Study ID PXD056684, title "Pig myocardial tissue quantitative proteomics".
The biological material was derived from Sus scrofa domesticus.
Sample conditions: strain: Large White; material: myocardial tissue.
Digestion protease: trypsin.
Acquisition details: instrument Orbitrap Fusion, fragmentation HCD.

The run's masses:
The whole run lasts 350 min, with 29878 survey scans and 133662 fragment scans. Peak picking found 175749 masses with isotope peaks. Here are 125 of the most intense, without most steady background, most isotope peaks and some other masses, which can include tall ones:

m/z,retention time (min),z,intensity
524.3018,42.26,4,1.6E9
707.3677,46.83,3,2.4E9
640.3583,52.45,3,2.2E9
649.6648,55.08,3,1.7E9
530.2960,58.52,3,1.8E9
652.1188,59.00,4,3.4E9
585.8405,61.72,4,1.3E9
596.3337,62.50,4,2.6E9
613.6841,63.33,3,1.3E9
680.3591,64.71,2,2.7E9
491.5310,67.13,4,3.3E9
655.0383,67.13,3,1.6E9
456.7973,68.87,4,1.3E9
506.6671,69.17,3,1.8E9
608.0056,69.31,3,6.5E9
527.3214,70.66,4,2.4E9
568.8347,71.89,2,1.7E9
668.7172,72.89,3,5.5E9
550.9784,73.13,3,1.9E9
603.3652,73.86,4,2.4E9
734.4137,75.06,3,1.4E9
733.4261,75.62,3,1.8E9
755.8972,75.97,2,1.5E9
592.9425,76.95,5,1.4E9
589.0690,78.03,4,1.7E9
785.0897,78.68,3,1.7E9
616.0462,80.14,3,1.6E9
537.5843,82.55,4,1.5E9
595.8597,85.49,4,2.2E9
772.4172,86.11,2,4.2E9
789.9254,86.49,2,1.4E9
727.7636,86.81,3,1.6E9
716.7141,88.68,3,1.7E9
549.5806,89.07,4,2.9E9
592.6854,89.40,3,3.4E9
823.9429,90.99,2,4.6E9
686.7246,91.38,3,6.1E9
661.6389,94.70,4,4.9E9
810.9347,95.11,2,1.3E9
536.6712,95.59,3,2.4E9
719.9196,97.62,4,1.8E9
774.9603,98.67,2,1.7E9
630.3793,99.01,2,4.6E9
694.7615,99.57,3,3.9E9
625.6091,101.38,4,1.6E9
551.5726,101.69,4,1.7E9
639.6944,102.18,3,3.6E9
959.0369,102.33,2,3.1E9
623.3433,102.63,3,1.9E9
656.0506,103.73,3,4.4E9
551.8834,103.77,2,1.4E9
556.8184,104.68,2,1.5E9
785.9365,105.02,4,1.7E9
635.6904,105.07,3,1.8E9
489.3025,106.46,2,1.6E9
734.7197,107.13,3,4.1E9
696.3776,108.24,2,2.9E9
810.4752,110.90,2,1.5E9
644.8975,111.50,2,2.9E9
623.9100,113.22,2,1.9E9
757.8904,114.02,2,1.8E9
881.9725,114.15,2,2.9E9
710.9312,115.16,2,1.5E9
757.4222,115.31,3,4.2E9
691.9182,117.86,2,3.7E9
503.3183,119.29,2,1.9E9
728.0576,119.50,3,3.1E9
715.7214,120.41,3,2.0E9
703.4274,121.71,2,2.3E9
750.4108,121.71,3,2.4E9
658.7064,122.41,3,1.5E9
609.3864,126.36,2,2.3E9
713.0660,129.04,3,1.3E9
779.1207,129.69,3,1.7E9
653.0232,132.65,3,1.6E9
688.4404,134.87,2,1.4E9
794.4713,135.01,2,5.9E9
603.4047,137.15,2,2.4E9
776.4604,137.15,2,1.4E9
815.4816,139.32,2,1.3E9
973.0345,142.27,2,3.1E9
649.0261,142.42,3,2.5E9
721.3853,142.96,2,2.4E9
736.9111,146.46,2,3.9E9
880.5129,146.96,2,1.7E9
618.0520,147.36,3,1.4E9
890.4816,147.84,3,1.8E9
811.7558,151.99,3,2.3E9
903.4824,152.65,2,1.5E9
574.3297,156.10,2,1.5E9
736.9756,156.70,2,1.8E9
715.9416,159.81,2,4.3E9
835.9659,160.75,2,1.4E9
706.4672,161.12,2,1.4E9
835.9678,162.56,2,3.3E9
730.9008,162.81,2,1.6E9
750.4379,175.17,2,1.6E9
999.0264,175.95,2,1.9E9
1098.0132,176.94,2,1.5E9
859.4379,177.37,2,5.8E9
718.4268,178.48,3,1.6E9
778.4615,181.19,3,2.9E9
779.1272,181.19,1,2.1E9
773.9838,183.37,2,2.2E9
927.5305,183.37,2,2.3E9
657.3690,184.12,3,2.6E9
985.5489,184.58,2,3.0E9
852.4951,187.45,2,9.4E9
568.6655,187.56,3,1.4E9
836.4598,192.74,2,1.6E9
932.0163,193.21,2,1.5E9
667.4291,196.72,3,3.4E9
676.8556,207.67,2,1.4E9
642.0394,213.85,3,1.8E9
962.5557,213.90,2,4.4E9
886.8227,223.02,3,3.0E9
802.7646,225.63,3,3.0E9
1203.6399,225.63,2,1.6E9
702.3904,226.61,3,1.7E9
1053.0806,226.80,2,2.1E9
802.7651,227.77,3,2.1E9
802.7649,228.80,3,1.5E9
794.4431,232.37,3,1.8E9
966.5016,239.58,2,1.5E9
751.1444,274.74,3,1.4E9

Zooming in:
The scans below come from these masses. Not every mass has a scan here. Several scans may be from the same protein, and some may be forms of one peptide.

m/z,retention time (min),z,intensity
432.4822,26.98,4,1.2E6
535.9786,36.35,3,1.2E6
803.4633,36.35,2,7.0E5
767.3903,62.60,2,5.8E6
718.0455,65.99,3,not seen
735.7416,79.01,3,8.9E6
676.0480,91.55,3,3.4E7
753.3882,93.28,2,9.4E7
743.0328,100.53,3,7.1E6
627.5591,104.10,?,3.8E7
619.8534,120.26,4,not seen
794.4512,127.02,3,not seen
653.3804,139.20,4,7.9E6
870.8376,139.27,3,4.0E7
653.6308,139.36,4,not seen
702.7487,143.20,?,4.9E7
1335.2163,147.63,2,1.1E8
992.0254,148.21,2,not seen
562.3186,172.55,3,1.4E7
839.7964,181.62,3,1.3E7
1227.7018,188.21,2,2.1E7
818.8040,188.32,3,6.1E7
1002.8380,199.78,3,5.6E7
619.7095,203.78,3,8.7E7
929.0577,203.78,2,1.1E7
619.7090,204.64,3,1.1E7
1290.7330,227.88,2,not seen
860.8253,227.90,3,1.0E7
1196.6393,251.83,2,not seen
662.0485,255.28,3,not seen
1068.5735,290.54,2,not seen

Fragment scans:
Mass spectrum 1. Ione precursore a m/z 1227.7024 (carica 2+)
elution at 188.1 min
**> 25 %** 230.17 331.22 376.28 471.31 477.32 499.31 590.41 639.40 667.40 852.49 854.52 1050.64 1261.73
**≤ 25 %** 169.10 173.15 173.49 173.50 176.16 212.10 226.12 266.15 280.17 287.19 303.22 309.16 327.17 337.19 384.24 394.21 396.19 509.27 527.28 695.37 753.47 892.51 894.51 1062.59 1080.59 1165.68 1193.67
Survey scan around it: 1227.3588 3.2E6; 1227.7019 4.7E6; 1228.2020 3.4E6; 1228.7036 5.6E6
Peak labels: 169.10: int(PA) | 212.10: int(PN) | 226.12: int(PQ) | 230.17: cleaved tag | 266.15: int(PAP) | 303.22: a1 | 309.16: int(PNP) | 327.17: int(PQT) | 331.22: b1 | 337.19: int(PAPA) | 376.28: y1 | 394.21: int(PAPQ) | 471.31: a3 | 477.32: y2 | 499.31: b3 | 509.27: int(PNPVT) | 527.28: int(PQTSL) | 590.41: y3 | 639.40: a5 | 667.40: b5 | 753.47: y4 | 854.52: y5 | 892.51: b7 | 894.51: y14^2 | 1050.64: y7 | 1062.59: y18^2 | 1080.59: b9 | 1165.68: a10 | 1193.67: b10 | 1261.73: y9
Assignment: (+229.16)-TPAPAPQTSLPNPVTYLTK(+229.16) - firm

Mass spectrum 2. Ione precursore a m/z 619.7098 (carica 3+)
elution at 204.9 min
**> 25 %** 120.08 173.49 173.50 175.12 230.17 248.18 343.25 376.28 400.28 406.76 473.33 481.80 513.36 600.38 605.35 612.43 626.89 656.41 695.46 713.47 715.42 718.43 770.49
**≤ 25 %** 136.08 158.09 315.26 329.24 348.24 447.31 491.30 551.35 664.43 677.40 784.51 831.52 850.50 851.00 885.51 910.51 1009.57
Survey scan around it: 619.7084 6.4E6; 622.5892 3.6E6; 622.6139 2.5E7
Peak labels: 120.08: immonium F | 158.09: y1-NH3 | 175.12: y1 | 230.17: cleaved tag | 315.26: a1 | 343.25: b1 | 406.76: y7^2 | 605.35: b3 | 626.89: y11^2 | 656.41: y6 | 718.43: b4 | 831.52: b5 | 910.51: y8-NH3 | 1009.57: y9-NH3
Assignment: (+229.16)-IFDLLVDRPVTLAR - firm

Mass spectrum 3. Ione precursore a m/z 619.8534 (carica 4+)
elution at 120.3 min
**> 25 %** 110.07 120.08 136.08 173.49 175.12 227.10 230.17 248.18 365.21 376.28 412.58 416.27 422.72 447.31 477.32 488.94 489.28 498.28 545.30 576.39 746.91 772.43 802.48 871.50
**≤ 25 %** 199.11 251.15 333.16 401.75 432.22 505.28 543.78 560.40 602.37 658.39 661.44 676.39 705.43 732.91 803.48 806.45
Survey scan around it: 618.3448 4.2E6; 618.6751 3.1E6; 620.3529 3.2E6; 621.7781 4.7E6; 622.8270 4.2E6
Peak labels: 136.08: immonium Y | 175.12: y1 | 230.17: cleaved tag | 251.15: b2^2 | 412.58: b6^3 | 432.22: y3 | 498.28: b8^3 | 545.30: y4 | 658.39: y5 | 746.91: b8^2 | 772.43: y6 | 871.50: y7
Assignment: (+229.16)-RDYK(+229.16)VDQEIVNIIQER - firm

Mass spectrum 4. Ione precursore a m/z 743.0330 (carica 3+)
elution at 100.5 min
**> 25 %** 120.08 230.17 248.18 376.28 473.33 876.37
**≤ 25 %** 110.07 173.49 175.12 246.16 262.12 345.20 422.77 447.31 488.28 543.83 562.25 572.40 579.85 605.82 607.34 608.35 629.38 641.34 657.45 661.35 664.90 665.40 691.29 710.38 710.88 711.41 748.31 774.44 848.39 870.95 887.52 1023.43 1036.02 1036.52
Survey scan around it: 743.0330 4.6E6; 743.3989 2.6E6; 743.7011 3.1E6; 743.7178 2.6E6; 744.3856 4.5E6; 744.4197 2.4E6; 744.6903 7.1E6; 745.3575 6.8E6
Peak labels: 120.08: immonium F | 230.17: cleaved tag | 262.12: int(FN) | 376.28: y1 | 473.33: y2 | 562.25: b3 | 572.40: y3 | 691.29: b4 | 748.31: b5 | 876.37: b6 | 1023.43: b7
Assignment: (+229.16)-GC(+57.02)DEGQFNEQNFVPK(+229.16) - firm

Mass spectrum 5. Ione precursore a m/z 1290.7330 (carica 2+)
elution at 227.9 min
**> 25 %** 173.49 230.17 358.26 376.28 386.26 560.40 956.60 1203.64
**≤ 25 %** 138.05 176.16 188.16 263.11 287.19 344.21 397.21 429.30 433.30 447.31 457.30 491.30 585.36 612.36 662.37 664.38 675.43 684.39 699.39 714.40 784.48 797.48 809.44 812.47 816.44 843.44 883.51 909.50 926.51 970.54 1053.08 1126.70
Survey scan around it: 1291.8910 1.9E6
Peak labels: 230.17: cleaved tag | 287.19: b1 | 358.26: a2 | 376.28: y1 | 386.26: b2 | 397.21: int(PALD) | 429.30: y2-H2O | 447.31: y2 | 560.40: y3 | 612.36: b4 | 675.43: y4 | 699.39: b5 | 784.48: a6 | 812.47: b6 | 883.51: b7 | 956.60: y7 | 970.54: b8 | 1126.70: y9
Assignment: (+229.16)-GVPESLASVEGAGAGLPALDLAK(+229.16) - firm

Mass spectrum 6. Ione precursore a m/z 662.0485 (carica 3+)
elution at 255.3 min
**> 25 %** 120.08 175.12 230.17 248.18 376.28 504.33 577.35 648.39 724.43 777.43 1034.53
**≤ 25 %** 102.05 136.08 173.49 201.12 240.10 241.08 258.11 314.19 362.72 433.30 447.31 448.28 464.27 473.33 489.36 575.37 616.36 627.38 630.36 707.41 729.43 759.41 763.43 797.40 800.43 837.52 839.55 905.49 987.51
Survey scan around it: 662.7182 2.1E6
Peak labels: 102.05: immonium E | 120.08: immonium F | 175.12: y1 | 201.12: int(SL) | 230.17: cleaved tag | 240.10: int(EQ-H2O) | 258.11: int(EQ) | 314.19: y5^2 | 362.72: y6^2 | 464.27: b2 | 577.35: b3 | 627.38: y5 | 648.39: b4 | 707.41: y6-NH3 | 724.43: y6 | 777.43: b5 | 837.52: y7 | 905.49: b6 | 1034.53: b7
Assignment: (+229.16)-FSLAEQELLPPLLER - firm

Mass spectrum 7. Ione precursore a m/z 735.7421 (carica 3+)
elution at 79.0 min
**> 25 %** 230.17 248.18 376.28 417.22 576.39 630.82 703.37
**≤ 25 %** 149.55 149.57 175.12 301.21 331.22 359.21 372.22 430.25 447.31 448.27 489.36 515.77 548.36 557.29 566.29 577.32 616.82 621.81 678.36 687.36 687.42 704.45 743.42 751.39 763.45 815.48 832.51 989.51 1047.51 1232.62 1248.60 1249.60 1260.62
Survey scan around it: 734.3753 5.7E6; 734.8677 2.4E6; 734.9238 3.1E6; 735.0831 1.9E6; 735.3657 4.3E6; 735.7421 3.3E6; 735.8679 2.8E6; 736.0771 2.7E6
Peak labels: 230.17: cleaved tag | 372.22: b4^2 | 376.28: y1 | 489.36: y2 | 515.77: b7^2 | 557.29: b8-H2O^2 | 566.29: b8^2 | 576.39: y3 | 621.81: b9-H2O^2 | 630.82: b9^2 | 687.36: b10^2 | 687.42: y4-NH3 | 704.45: y4 | 743.42: b4 | 751.39: b11^2 | 815.48: y5-NH3 | 832.51: y5 | 1260.62: b9
Assignment: (+229.16)-RLEDASETELQQSIK(+229.16) - firm

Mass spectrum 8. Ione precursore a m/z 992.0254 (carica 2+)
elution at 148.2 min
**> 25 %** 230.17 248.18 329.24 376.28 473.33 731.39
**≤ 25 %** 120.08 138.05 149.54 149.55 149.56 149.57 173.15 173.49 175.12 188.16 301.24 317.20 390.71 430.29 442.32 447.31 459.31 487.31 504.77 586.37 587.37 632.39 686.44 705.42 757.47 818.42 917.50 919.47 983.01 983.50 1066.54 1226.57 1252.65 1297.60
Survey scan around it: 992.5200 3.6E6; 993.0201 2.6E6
Peak labels: 120.08: immonium F | 230.17: cleaved tag | 301.24: a1 | 329.24: b1 | 376.28: y1 | 430.29: b2 | 473.33: y2 | 587.37: y3 | 686.44: y4 | 731.39: b4 | 757.47: y5 | 818.42: b5 | 917.50: y6 | 919.47: b6 | 983.01: p-H2O^2 | 983.50: p-NH3^2 | 1066.54: b7 | 1226.57: b8 | 1252.65: y9 | 1297.60: b9
Assignment: (+229.16)-VTWDSTFC(+57.02)AVNPK(+229.16) - firm

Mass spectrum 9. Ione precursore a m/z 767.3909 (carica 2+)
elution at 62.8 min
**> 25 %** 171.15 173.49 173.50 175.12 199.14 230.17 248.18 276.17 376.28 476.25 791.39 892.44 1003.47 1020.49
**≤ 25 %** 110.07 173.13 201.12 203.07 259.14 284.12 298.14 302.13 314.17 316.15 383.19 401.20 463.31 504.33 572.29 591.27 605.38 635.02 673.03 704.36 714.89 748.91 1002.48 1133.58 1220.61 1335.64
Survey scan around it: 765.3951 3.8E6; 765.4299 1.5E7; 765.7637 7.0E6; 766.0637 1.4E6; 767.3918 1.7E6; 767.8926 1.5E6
Peak labels: no assignments
Assignment: unassigned

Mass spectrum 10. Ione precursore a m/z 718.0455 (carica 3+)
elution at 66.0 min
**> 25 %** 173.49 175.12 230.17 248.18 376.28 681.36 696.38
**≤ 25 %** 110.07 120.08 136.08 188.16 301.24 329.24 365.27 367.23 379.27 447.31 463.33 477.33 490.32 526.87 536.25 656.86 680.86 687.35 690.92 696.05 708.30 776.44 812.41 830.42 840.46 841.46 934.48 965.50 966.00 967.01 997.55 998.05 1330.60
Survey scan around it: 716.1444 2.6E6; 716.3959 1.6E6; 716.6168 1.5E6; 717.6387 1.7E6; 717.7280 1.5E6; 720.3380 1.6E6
Peak labels: no assignments
Assignment: not identified

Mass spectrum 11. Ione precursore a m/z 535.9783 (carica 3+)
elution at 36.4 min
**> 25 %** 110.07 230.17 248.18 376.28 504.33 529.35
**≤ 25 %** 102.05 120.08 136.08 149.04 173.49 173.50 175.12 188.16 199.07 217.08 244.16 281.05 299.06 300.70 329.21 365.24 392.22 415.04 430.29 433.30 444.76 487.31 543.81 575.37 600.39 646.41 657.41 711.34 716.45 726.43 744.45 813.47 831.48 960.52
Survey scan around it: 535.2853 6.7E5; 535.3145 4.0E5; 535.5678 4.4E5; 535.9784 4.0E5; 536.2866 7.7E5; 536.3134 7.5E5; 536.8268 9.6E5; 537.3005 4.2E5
Peak labels: 102.05: immonium E | 199.07: int(SE-H2O) | 217.08: int(SE) | 230.17: cleaved tag | 244.16: y2-NH3^2 | 376.28: y1 | 430.29: b2 | 487.31: y2-NH3 | 504.33: y2 | 529.35: b3 | 575.37: y3 | 600.39: b4 | 646.41: y4 | 657.41: b5 | 716.45: a6 | 726.43: b6-H2O | 744.45: b6 | 813.47: b7-H2O | 831.48: b7 | 960.52: b8
Assignment: (+229.16)-TVVAGSSEAAQK(+229.16) - firm

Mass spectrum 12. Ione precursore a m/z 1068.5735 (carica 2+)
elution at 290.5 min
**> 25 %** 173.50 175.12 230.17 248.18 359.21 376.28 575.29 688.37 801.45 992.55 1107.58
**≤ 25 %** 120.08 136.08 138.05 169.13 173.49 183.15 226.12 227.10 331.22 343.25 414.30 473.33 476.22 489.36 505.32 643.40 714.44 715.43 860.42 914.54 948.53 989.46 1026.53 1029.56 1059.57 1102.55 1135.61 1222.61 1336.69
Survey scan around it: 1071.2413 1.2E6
Peak labels: 120.08: immonium F | 175.12: y1 | 230.17: cleaved tag | 331.22: a1 | 359.21: b1 | 476.22: y4-NH3 | 575.29: b3 | 688.37: b4 | 801.45: b5 | 914.54: b6 | 992.55: y9 | 1029.56: b7 | 1059.57: p-H2O^2 | 1107.58: y10 | 1222.61: y11
Assignment: (+229.16)-ETDLLLDDSLVSLFGNR - firm

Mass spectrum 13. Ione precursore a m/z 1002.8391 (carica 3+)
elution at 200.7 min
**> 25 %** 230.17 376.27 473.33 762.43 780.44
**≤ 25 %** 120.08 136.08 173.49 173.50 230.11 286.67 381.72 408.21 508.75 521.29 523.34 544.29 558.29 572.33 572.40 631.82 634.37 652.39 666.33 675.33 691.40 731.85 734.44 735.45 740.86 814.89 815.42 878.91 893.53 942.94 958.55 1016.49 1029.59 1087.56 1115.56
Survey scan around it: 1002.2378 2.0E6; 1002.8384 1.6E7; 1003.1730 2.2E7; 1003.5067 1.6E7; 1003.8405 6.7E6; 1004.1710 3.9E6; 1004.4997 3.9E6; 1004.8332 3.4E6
Peak labels: no assignments
Assignment: unknown

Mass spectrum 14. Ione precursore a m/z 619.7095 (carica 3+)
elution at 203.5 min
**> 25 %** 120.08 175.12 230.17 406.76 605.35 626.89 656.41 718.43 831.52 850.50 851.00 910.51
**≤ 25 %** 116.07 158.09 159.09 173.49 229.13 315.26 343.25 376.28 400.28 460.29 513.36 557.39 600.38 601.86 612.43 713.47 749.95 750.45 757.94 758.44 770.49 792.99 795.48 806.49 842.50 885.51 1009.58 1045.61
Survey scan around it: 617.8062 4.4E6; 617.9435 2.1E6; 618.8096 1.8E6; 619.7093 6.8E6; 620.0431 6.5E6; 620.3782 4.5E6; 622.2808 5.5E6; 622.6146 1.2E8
The same precursor as scan 2. Shared peaks include scan 2's b1, b3, b4, b5, y1, y6, y7^2 and y11^2.
Peak labels: 120.08: immonium F | 158.09: y1-NH3 | 175.12: y1 | 229.13: y2-NH3 | 230.17: cleaved tag | 315.26: a1 | 343.25: b1 | 406.76: y7^2 | 460.29: y4 | 605.35: b3 | 626.89: y11^2 | 656.41: y6 | 718.43: b4 | 749.95: b11^2 | 750.45: b11^2 M+1 | 757.94: y13^2 | 758.44: y13^2 M+1 | 795.48: y7-NH3 | 806.49: b12^2 | 831.52: b5 | 910.51: y8-NH3 | 1009.58: y9-NH3 | 1045.61: b7
Assignment: (+229.16)-IFDLLVDRPVTLAR - firm

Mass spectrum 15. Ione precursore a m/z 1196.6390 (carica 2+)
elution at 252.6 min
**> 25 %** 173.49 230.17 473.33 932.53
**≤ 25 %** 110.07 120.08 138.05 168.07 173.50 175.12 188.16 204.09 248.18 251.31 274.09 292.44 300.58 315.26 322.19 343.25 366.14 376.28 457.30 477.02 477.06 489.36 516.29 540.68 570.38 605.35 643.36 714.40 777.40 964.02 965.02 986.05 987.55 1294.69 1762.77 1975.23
Peak labels: no assignments
Assignment: not identified

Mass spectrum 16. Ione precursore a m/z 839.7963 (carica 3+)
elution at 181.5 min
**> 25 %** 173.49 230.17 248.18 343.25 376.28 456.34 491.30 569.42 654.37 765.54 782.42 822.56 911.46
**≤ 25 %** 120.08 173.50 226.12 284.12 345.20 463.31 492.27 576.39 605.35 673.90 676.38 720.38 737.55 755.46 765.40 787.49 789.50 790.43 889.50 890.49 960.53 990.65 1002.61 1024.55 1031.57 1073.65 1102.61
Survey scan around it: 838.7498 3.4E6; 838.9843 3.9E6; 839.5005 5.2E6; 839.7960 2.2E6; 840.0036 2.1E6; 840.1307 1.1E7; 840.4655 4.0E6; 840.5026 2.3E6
Peak labels: 226.12: int(GPA) | 230.17: cleaved tag | 343.25: b1 | 376.28: y1 | 456.34: b2 | 491.30: y2 | 569.42: b3 | 654.37: y3 | 737.55: a5 | 765.40: y4-NH3 | 765.54: b5 | 782.42: y4 | 822.56: b6 | 911.46: y5 | 990.65: b8 | 1024.55: y6
Assignment: (+229.16)-LILPVGPAGGNQM(+15.99)LEQYDK(+229.16) - firm
Apparently also in the isolation window: (+229.16)-DFLAGGVAAAISK(+229.16), 2+, precursor 839.50. Ions: 463.31: y2 | 492.27: b2 | 576.39: y3 | 605.35: b3 | 676.38: b4 | 789.50: y6 | 790.43: b6 | 889.50: b7 | 960.53: b8 | 1002.61: y9 | 1031.57: b9 | 1073.65: y10 | 1102.61: b10

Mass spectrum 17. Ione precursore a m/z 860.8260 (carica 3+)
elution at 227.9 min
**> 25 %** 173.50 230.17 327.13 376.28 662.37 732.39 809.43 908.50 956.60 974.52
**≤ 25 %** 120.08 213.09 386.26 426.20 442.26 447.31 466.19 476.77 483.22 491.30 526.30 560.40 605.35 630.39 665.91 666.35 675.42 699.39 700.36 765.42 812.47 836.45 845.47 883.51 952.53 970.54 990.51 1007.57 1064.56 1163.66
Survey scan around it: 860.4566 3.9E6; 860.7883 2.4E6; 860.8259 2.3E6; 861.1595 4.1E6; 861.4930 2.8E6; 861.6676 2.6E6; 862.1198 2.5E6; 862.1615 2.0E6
Same neutral mass as scan 5, in a different charge state and at about the same time. The peaks in common include scan 5's b6, b7, b8, y1, y2, y3, y4 and y7.
Peak labels: 230.17: cleaved tag | 376.28: y1 | 386.26: b2 | 447.31: y2 | 560.40: y3 | 675.42: y4 | 699.39: b5 | 812.47: b6 | 883.51: b7 | 952.53: b8-H2O | 956.60: y7 | 970.54: b8
Assignment: (+229.16)-GVPESLASVEGAGAGLPALDLAK(+229.16) - good
Apparently also in the isolation window: (+229.16)-GM(+15.99)SLNLEPDNVGVVVFGNDK(+229.16), 3+, precursor 860.12. Ions: 491.30: y2 | 605.35: y3 | 662.37: y4 | 809.43: y5 | 908.50: y6 | 990.51: b7 | 1007.57: y7 | 1163.66: y9

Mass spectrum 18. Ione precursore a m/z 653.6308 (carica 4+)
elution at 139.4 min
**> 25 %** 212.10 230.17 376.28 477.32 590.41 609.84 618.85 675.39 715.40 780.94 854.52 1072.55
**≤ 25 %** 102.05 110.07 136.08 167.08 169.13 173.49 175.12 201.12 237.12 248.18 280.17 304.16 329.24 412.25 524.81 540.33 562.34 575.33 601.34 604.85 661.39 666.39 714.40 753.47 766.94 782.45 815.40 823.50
Peak labels: 136.08: immonium Y | 201.12: int(SL) | 212.10: int(PN) | 230.17: cleaved tag | 376.28: y1 | 412.25: b6^2 | 477.32: y2 | 524.81: b8^2 | 575.33: b9^2 | 590.41: y3 | 609.84: b10-H2O^2 | 618.85: b10^2 | 666.39: b11-H2O^2 | 675.39: b11^2 | 715.40: b12-NH3^2 | 753.47: y4 | 780.94: b13^2 | 823.50: b6 | 854.52: y5
Assignment: (+229.16)-RTPAPAPQTSLPNPVTYLTK(+229.16) with an M+1 precursor - firm

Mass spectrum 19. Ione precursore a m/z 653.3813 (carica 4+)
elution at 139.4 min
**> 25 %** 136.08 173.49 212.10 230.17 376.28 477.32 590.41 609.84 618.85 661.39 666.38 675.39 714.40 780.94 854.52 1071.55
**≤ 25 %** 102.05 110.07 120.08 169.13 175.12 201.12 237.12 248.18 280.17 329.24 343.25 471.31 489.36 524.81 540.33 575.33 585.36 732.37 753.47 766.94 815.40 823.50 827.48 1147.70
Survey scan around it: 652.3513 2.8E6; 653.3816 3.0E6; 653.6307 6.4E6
Relative to scan 1, this peptide measures about 156.11 Da heavier. Shared peaks include scan 1's y1, y2, y3, y4 and y5. Moved by the same mass: that scan's b5 to 823.50 (b6 here).
Peak labels: 136.08: immonium Y | 201.12: int(SL) | 212.10: int(PN) | 230.17: cleaved tag | 376.28: y1 | 477.32: y2 | 524.81: b8^2 | 575.33: b9^2 | 590.41: y3 | 609.84: b10-H2O^2 | 618.85: b10^2 | 666.38: b11-H2O^2 | 675.39: b11^2 | 753.47: y4 | 780.94: b13^2 | 823.50: b6 | 854.52: y5
Assignment: (+229.16)-RTPAPAPQTSLPNPVTYLTK(+229.16) - firm

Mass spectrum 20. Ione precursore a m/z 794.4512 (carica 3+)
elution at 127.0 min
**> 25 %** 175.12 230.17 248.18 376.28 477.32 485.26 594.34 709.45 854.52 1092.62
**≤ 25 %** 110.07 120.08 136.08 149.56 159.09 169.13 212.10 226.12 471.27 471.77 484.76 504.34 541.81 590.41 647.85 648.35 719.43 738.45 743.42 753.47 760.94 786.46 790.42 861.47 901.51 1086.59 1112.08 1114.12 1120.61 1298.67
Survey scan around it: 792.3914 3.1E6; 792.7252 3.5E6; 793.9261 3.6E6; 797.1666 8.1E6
Relative to scan 19, this peptide measures about 229.16 Da lighter. The peaks in common include scan 19's y1, y2, y3, y4 and y5. Moved by the same mass: that scan's b6 to 594.34.
Peak labels: 136.08: immonium Y | 230.17: cleaved tag | 376.28: y1 | 477.32: y2 | 590.41: y3 | 594.34: b6 | 753.47: y4 | 854.52: y5 | 1092.62: a11 | 1120.61: b11
Assignment: RTPAPAPQTSLPNPVTYLTK(+229.16) - good

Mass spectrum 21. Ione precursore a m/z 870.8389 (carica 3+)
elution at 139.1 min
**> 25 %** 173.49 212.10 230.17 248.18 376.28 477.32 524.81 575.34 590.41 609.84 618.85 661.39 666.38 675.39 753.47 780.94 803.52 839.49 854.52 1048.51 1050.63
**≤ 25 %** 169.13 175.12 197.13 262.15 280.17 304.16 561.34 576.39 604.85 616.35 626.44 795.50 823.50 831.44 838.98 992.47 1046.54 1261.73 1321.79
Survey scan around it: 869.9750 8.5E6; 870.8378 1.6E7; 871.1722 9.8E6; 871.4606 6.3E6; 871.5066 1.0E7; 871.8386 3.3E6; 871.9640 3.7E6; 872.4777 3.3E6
Same neutral mass as scan 19, at another charge and at about the same time. The peaks in common include scan 19's b10^2, b11^2, b13^2, y1, y2, y3, y4 and y5.
Peak labels: 169.13: int(PV-CO) | 197.13: int(PV) | 212.10: int(PN) | 230.17: cleaved tag | 376.28: y1 | 477.32: y2 | 524.81: b8^2 | 575.34: b9^2 | 590.41: y3 | 609.84: b10-H2O^2 | 618.85: b10^2 | 666.38: b11-H2O^2 | 675.39: b11^2 | 753.47: y4 | 780.94: b13^2 | 795.50: a6 | 823.50: b6 | 854.52: y5 | 1050.63: y7 | 1261.73: y9
Assignment: (+229.16)-RTPAPAPQTSLPNPVTYLTK(+229.16) - firm

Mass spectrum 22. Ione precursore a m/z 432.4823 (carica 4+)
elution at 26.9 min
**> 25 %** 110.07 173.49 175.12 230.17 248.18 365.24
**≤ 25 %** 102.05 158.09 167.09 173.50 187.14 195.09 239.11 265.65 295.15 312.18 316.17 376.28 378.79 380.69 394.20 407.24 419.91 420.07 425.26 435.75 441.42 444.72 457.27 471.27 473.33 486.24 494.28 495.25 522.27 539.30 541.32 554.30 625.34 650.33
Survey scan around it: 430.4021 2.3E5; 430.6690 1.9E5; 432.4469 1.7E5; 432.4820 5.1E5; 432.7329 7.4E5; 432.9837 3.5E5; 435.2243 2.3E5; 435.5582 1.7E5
Peak labels: 102.05: immonium E | 110.07: immonium H | 158.09: y1-NH3 | 175.12: y1 | 230.17: cleaved tag | 295.15: y2-NH3 | 312.18: y2 | 316.17: b3^2 | 380.69: b4^2 | 425.26: y3 | 444.72: b5^2 | 486.24: b6-H2O^2 | 495.25: b6^2 | 554.30: y4 | 625.34: y5
Assignment: (+229.16)-THYEQTLAELHR - firm

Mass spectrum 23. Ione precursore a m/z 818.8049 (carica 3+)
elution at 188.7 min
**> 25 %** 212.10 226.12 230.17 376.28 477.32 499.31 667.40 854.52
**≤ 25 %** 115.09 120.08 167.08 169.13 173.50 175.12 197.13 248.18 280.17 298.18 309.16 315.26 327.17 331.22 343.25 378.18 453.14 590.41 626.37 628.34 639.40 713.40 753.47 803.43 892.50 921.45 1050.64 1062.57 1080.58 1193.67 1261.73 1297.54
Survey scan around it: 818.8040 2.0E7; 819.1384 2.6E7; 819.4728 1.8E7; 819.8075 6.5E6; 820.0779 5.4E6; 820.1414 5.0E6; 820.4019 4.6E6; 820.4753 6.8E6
Same neutral mass as scan 1, at another charge. Shared peaks include scan 1's b10, y1, y2, y3, y4, y5, y7 and y9.
Peak labels: 169.13: int(PV-CO) | 197.13: int(PV) | 212.10: int(PN) | 226.12: int(PQ) | 230.17: cleaved tag | 280.17: int(SLP-H2O) | 298.18: int(SLP) | 309.16: int(PNP) | 327.17: int(PQT) | 331.22: b1 | 376.28: y1 | 477.32: y2 | 499.31: b3 | 590.41: y3 | 639.40: a5 | 667.40: b5 | 753.47: y4 | 854.52: y5 | 892.50: b7 | 1050.64: y7 | 1062.57: b9-H2O | 1080.58: b9 | 1193.67: b10 | 1261.73: y9
Assignment: (+229.16)-TPAPAPQTSLPNPVTYLTK(+229.16) - firm

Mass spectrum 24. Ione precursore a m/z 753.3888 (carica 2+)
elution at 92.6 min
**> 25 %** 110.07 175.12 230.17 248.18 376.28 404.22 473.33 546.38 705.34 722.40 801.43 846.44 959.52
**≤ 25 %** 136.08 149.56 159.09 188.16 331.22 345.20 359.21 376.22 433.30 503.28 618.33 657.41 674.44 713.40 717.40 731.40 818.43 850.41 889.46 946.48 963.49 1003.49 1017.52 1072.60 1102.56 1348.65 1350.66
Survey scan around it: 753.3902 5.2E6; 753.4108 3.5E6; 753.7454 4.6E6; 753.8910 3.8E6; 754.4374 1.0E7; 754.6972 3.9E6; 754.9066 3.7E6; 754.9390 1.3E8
Peak labels: 175.12: y1 | 230.17: cleaved tag | 331.22: a1 | 359.21: b1 | 846.44: b5 | 946.48: y7
Assignment: (+229.16)-EAEMRQLQDR with an M+1 precursor - tentative; (+229.16)-ESGPNC(+57.02)STIRR - speculative

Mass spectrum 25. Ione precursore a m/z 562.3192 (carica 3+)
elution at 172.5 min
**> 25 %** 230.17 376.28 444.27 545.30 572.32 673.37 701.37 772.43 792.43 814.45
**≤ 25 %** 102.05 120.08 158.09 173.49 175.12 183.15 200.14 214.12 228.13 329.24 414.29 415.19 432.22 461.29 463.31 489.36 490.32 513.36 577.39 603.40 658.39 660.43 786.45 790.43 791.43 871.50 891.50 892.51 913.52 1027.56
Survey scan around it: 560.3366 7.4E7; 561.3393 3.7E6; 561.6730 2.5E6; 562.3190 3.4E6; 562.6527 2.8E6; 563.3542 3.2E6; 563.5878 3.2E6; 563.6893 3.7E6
Compared with scan 3, this peptide measures about 791.45 Da lighter. Shared peaks include scan 3's y1, y3, y4, y5, y6 and y7.
Peak labels: 102.05: immonium E | 158.09: y1-NH3 | 175.12: y1 | 200.14: int(NI-CO) | 214.12: int(VN) | 228.13: int(NI) | 230.17: cleaved tag | 329.24: b1 | 415.19: y3-NH3 | 432.22: y3 | 444.27: b2 | 545.30: y4 | 572.32: b3 | 658.39: y5 | 673.37: a4 | 701.37: b4 | 772.43: y6 | 786.45: a5 | 814.45: b5 | 871.50: y7 | 913.52: b6 | 1027.56: b7
Assignment: (+229.16)-VDQEIVNIIQER - firm

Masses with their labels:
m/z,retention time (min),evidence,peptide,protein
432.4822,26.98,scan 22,(+229.16)-THYEQTLAELHR,PACSIN3
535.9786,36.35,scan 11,(+229.16)-TVVAGSSEAAQK(+229.16),DDAH2
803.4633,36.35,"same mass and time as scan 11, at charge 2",(+229.16)-TVVAGSSEAAQK(+229.16),DDAH2
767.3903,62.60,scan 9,unlabelled,-
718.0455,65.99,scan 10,unlabelled,-
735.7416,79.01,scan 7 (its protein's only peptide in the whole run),(+229.16)-RLEDASETELQQSIK(+229.16),Small integral membrane protein 4 (A0A8D1KVF5) (rests on one peptide)
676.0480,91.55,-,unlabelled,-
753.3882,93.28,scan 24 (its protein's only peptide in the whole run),(+229.16)-EAEMRQLQDR with an M+1 precursor (only a guess),"Pericentrin/AKAP-450 centrosomal targeting domain-containing protein (A0A8D1M253), if the peptide is right (rests on one peptide)"
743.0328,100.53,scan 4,(+229.16)-GC(+57.02)DEGQFNEQNFVPK(+229.16),"3-oxoacyl-[acyl-carrier-protein] synthase, mitochondrial (A0A8D0HWN0)"
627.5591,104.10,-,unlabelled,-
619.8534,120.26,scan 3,(+229.16)-RDYK(+229.16)VDQEIVNIIQER,NADH dehydrogenase [ubiquinone] 1 beta subcomplex subunit 10 (A0A8D0R7A9)
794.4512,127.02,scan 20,RTPAPAPQTSLPNPVTYLTK(+229.16),NADH dehydrogenase [ubiquinone] 1 beta subcomplex subunit 10 (A0A8D0R7A9)
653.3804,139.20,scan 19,(+229.16)-RTPAPAPQTSLPNPVTYLTK(+229.16),NADH dehydrogenase [ubiquinone] 1 beta subcomplex subunit 10 (A0A8D0R7A9)
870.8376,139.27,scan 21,(+229.16)-RTPAPAPQTSLPNPVTYLTK(+229.16),NADH dehydrogenase [ubiquinone] 1 beta subcomplex subunit 10 (A0A8D0R7A9)
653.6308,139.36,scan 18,(+229.16)-RTPAPAPQTSLPNPVTYLTK(+229.16) with an M+1 precursor,NADH dehydrogenase [ubiquinone] 1 beta subcomplex subunit 10 (A0A8D0R7A9)
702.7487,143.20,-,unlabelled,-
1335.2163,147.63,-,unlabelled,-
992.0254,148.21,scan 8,(+229.16)-VTWDSTFC(+57.02)AVNPK(+229.16),Coronin (A0A8D1S4H1)
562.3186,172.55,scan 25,(+229.16)-VDQEIVNIIQER,NADH dehydrogenase [ubiquinone] 1 beta subcomplex subunit 10 (A0A8D0R7A9)
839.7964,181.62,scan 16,(+229.16)-LILPVGPAGGNQM(+15.99)LEQYDK(+229.16),PCMT1
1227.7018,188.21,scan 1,(+229.16)-TPAPAPQTSLPNPVTYLTK(+229.16),NADH dehydrogenase [ubiquinone] 1 beta subcomplex subunit 10 (A0A8D0R7A9)
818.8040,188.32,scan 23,(+229.16)-TPAPAPQTSLPNPVTYLTK(+229.16),NADH dehydrogenase [ubiquinone] 1 beta subcomplex subunit 10 (A0A8D0R7A9)
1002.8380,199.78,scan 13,unlabelled,-
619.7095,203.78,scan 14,(+229.16)-IFDLLVDRPVTLAR,NADH dehydrogenase [ubiquinone] 1 beta subcomplex subunit 10 (A0A8D0R7A9)
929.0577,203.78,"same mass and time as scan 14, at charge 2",(+229.16)-IFDLLVDRPVTLAR,NADH dehydrogenase [ubiquinone] 1 beta subcomplex subunit 10 (A0A8D0R7A9)
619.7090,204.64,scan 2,(+229.16)-IFDLLVDRPVTLAR,NADH dehydrogenase [ubiquinone] 1 beta subcomplex subunit 10 (A0A8D0R7A9)
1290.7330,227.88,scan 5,(+229.16)-GVPESLASVEGAGAGLPALDLAK(+229.16),DDAH2
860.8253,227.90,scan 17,(+229.16)-GVPESLASVEGAGAGLPALDLAK(+229.16),DDAH2
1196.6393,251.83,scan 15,unlabelled,-
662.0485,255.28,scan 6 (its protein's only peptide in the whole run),(+229.16)-FSLAEQELLPPLLER,PTRH1 (rests on one peptide)
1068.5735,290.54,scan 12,(+229.16)-ETDLLLDDSLVSLFGNR,PRDX5

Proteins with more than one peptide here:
- Scans 1, 2, 3, 14, 18, 19, 20, 21, 23 and 25: 5 peptides of NADH dehydrogenase [ubiquinone] 1 beta subcomplex subunit 10 (A0A8D0R7A9). These scans cover residues 139-172 and 217-232 of its 299 residues.
- Scans 5, 11 and 17: 2 peptides of DDAH family member 2, ADMA-independent (DDAH2, A0A8D0QC41). These scans cover residues 18-40 and 183-194 of its 285 residues.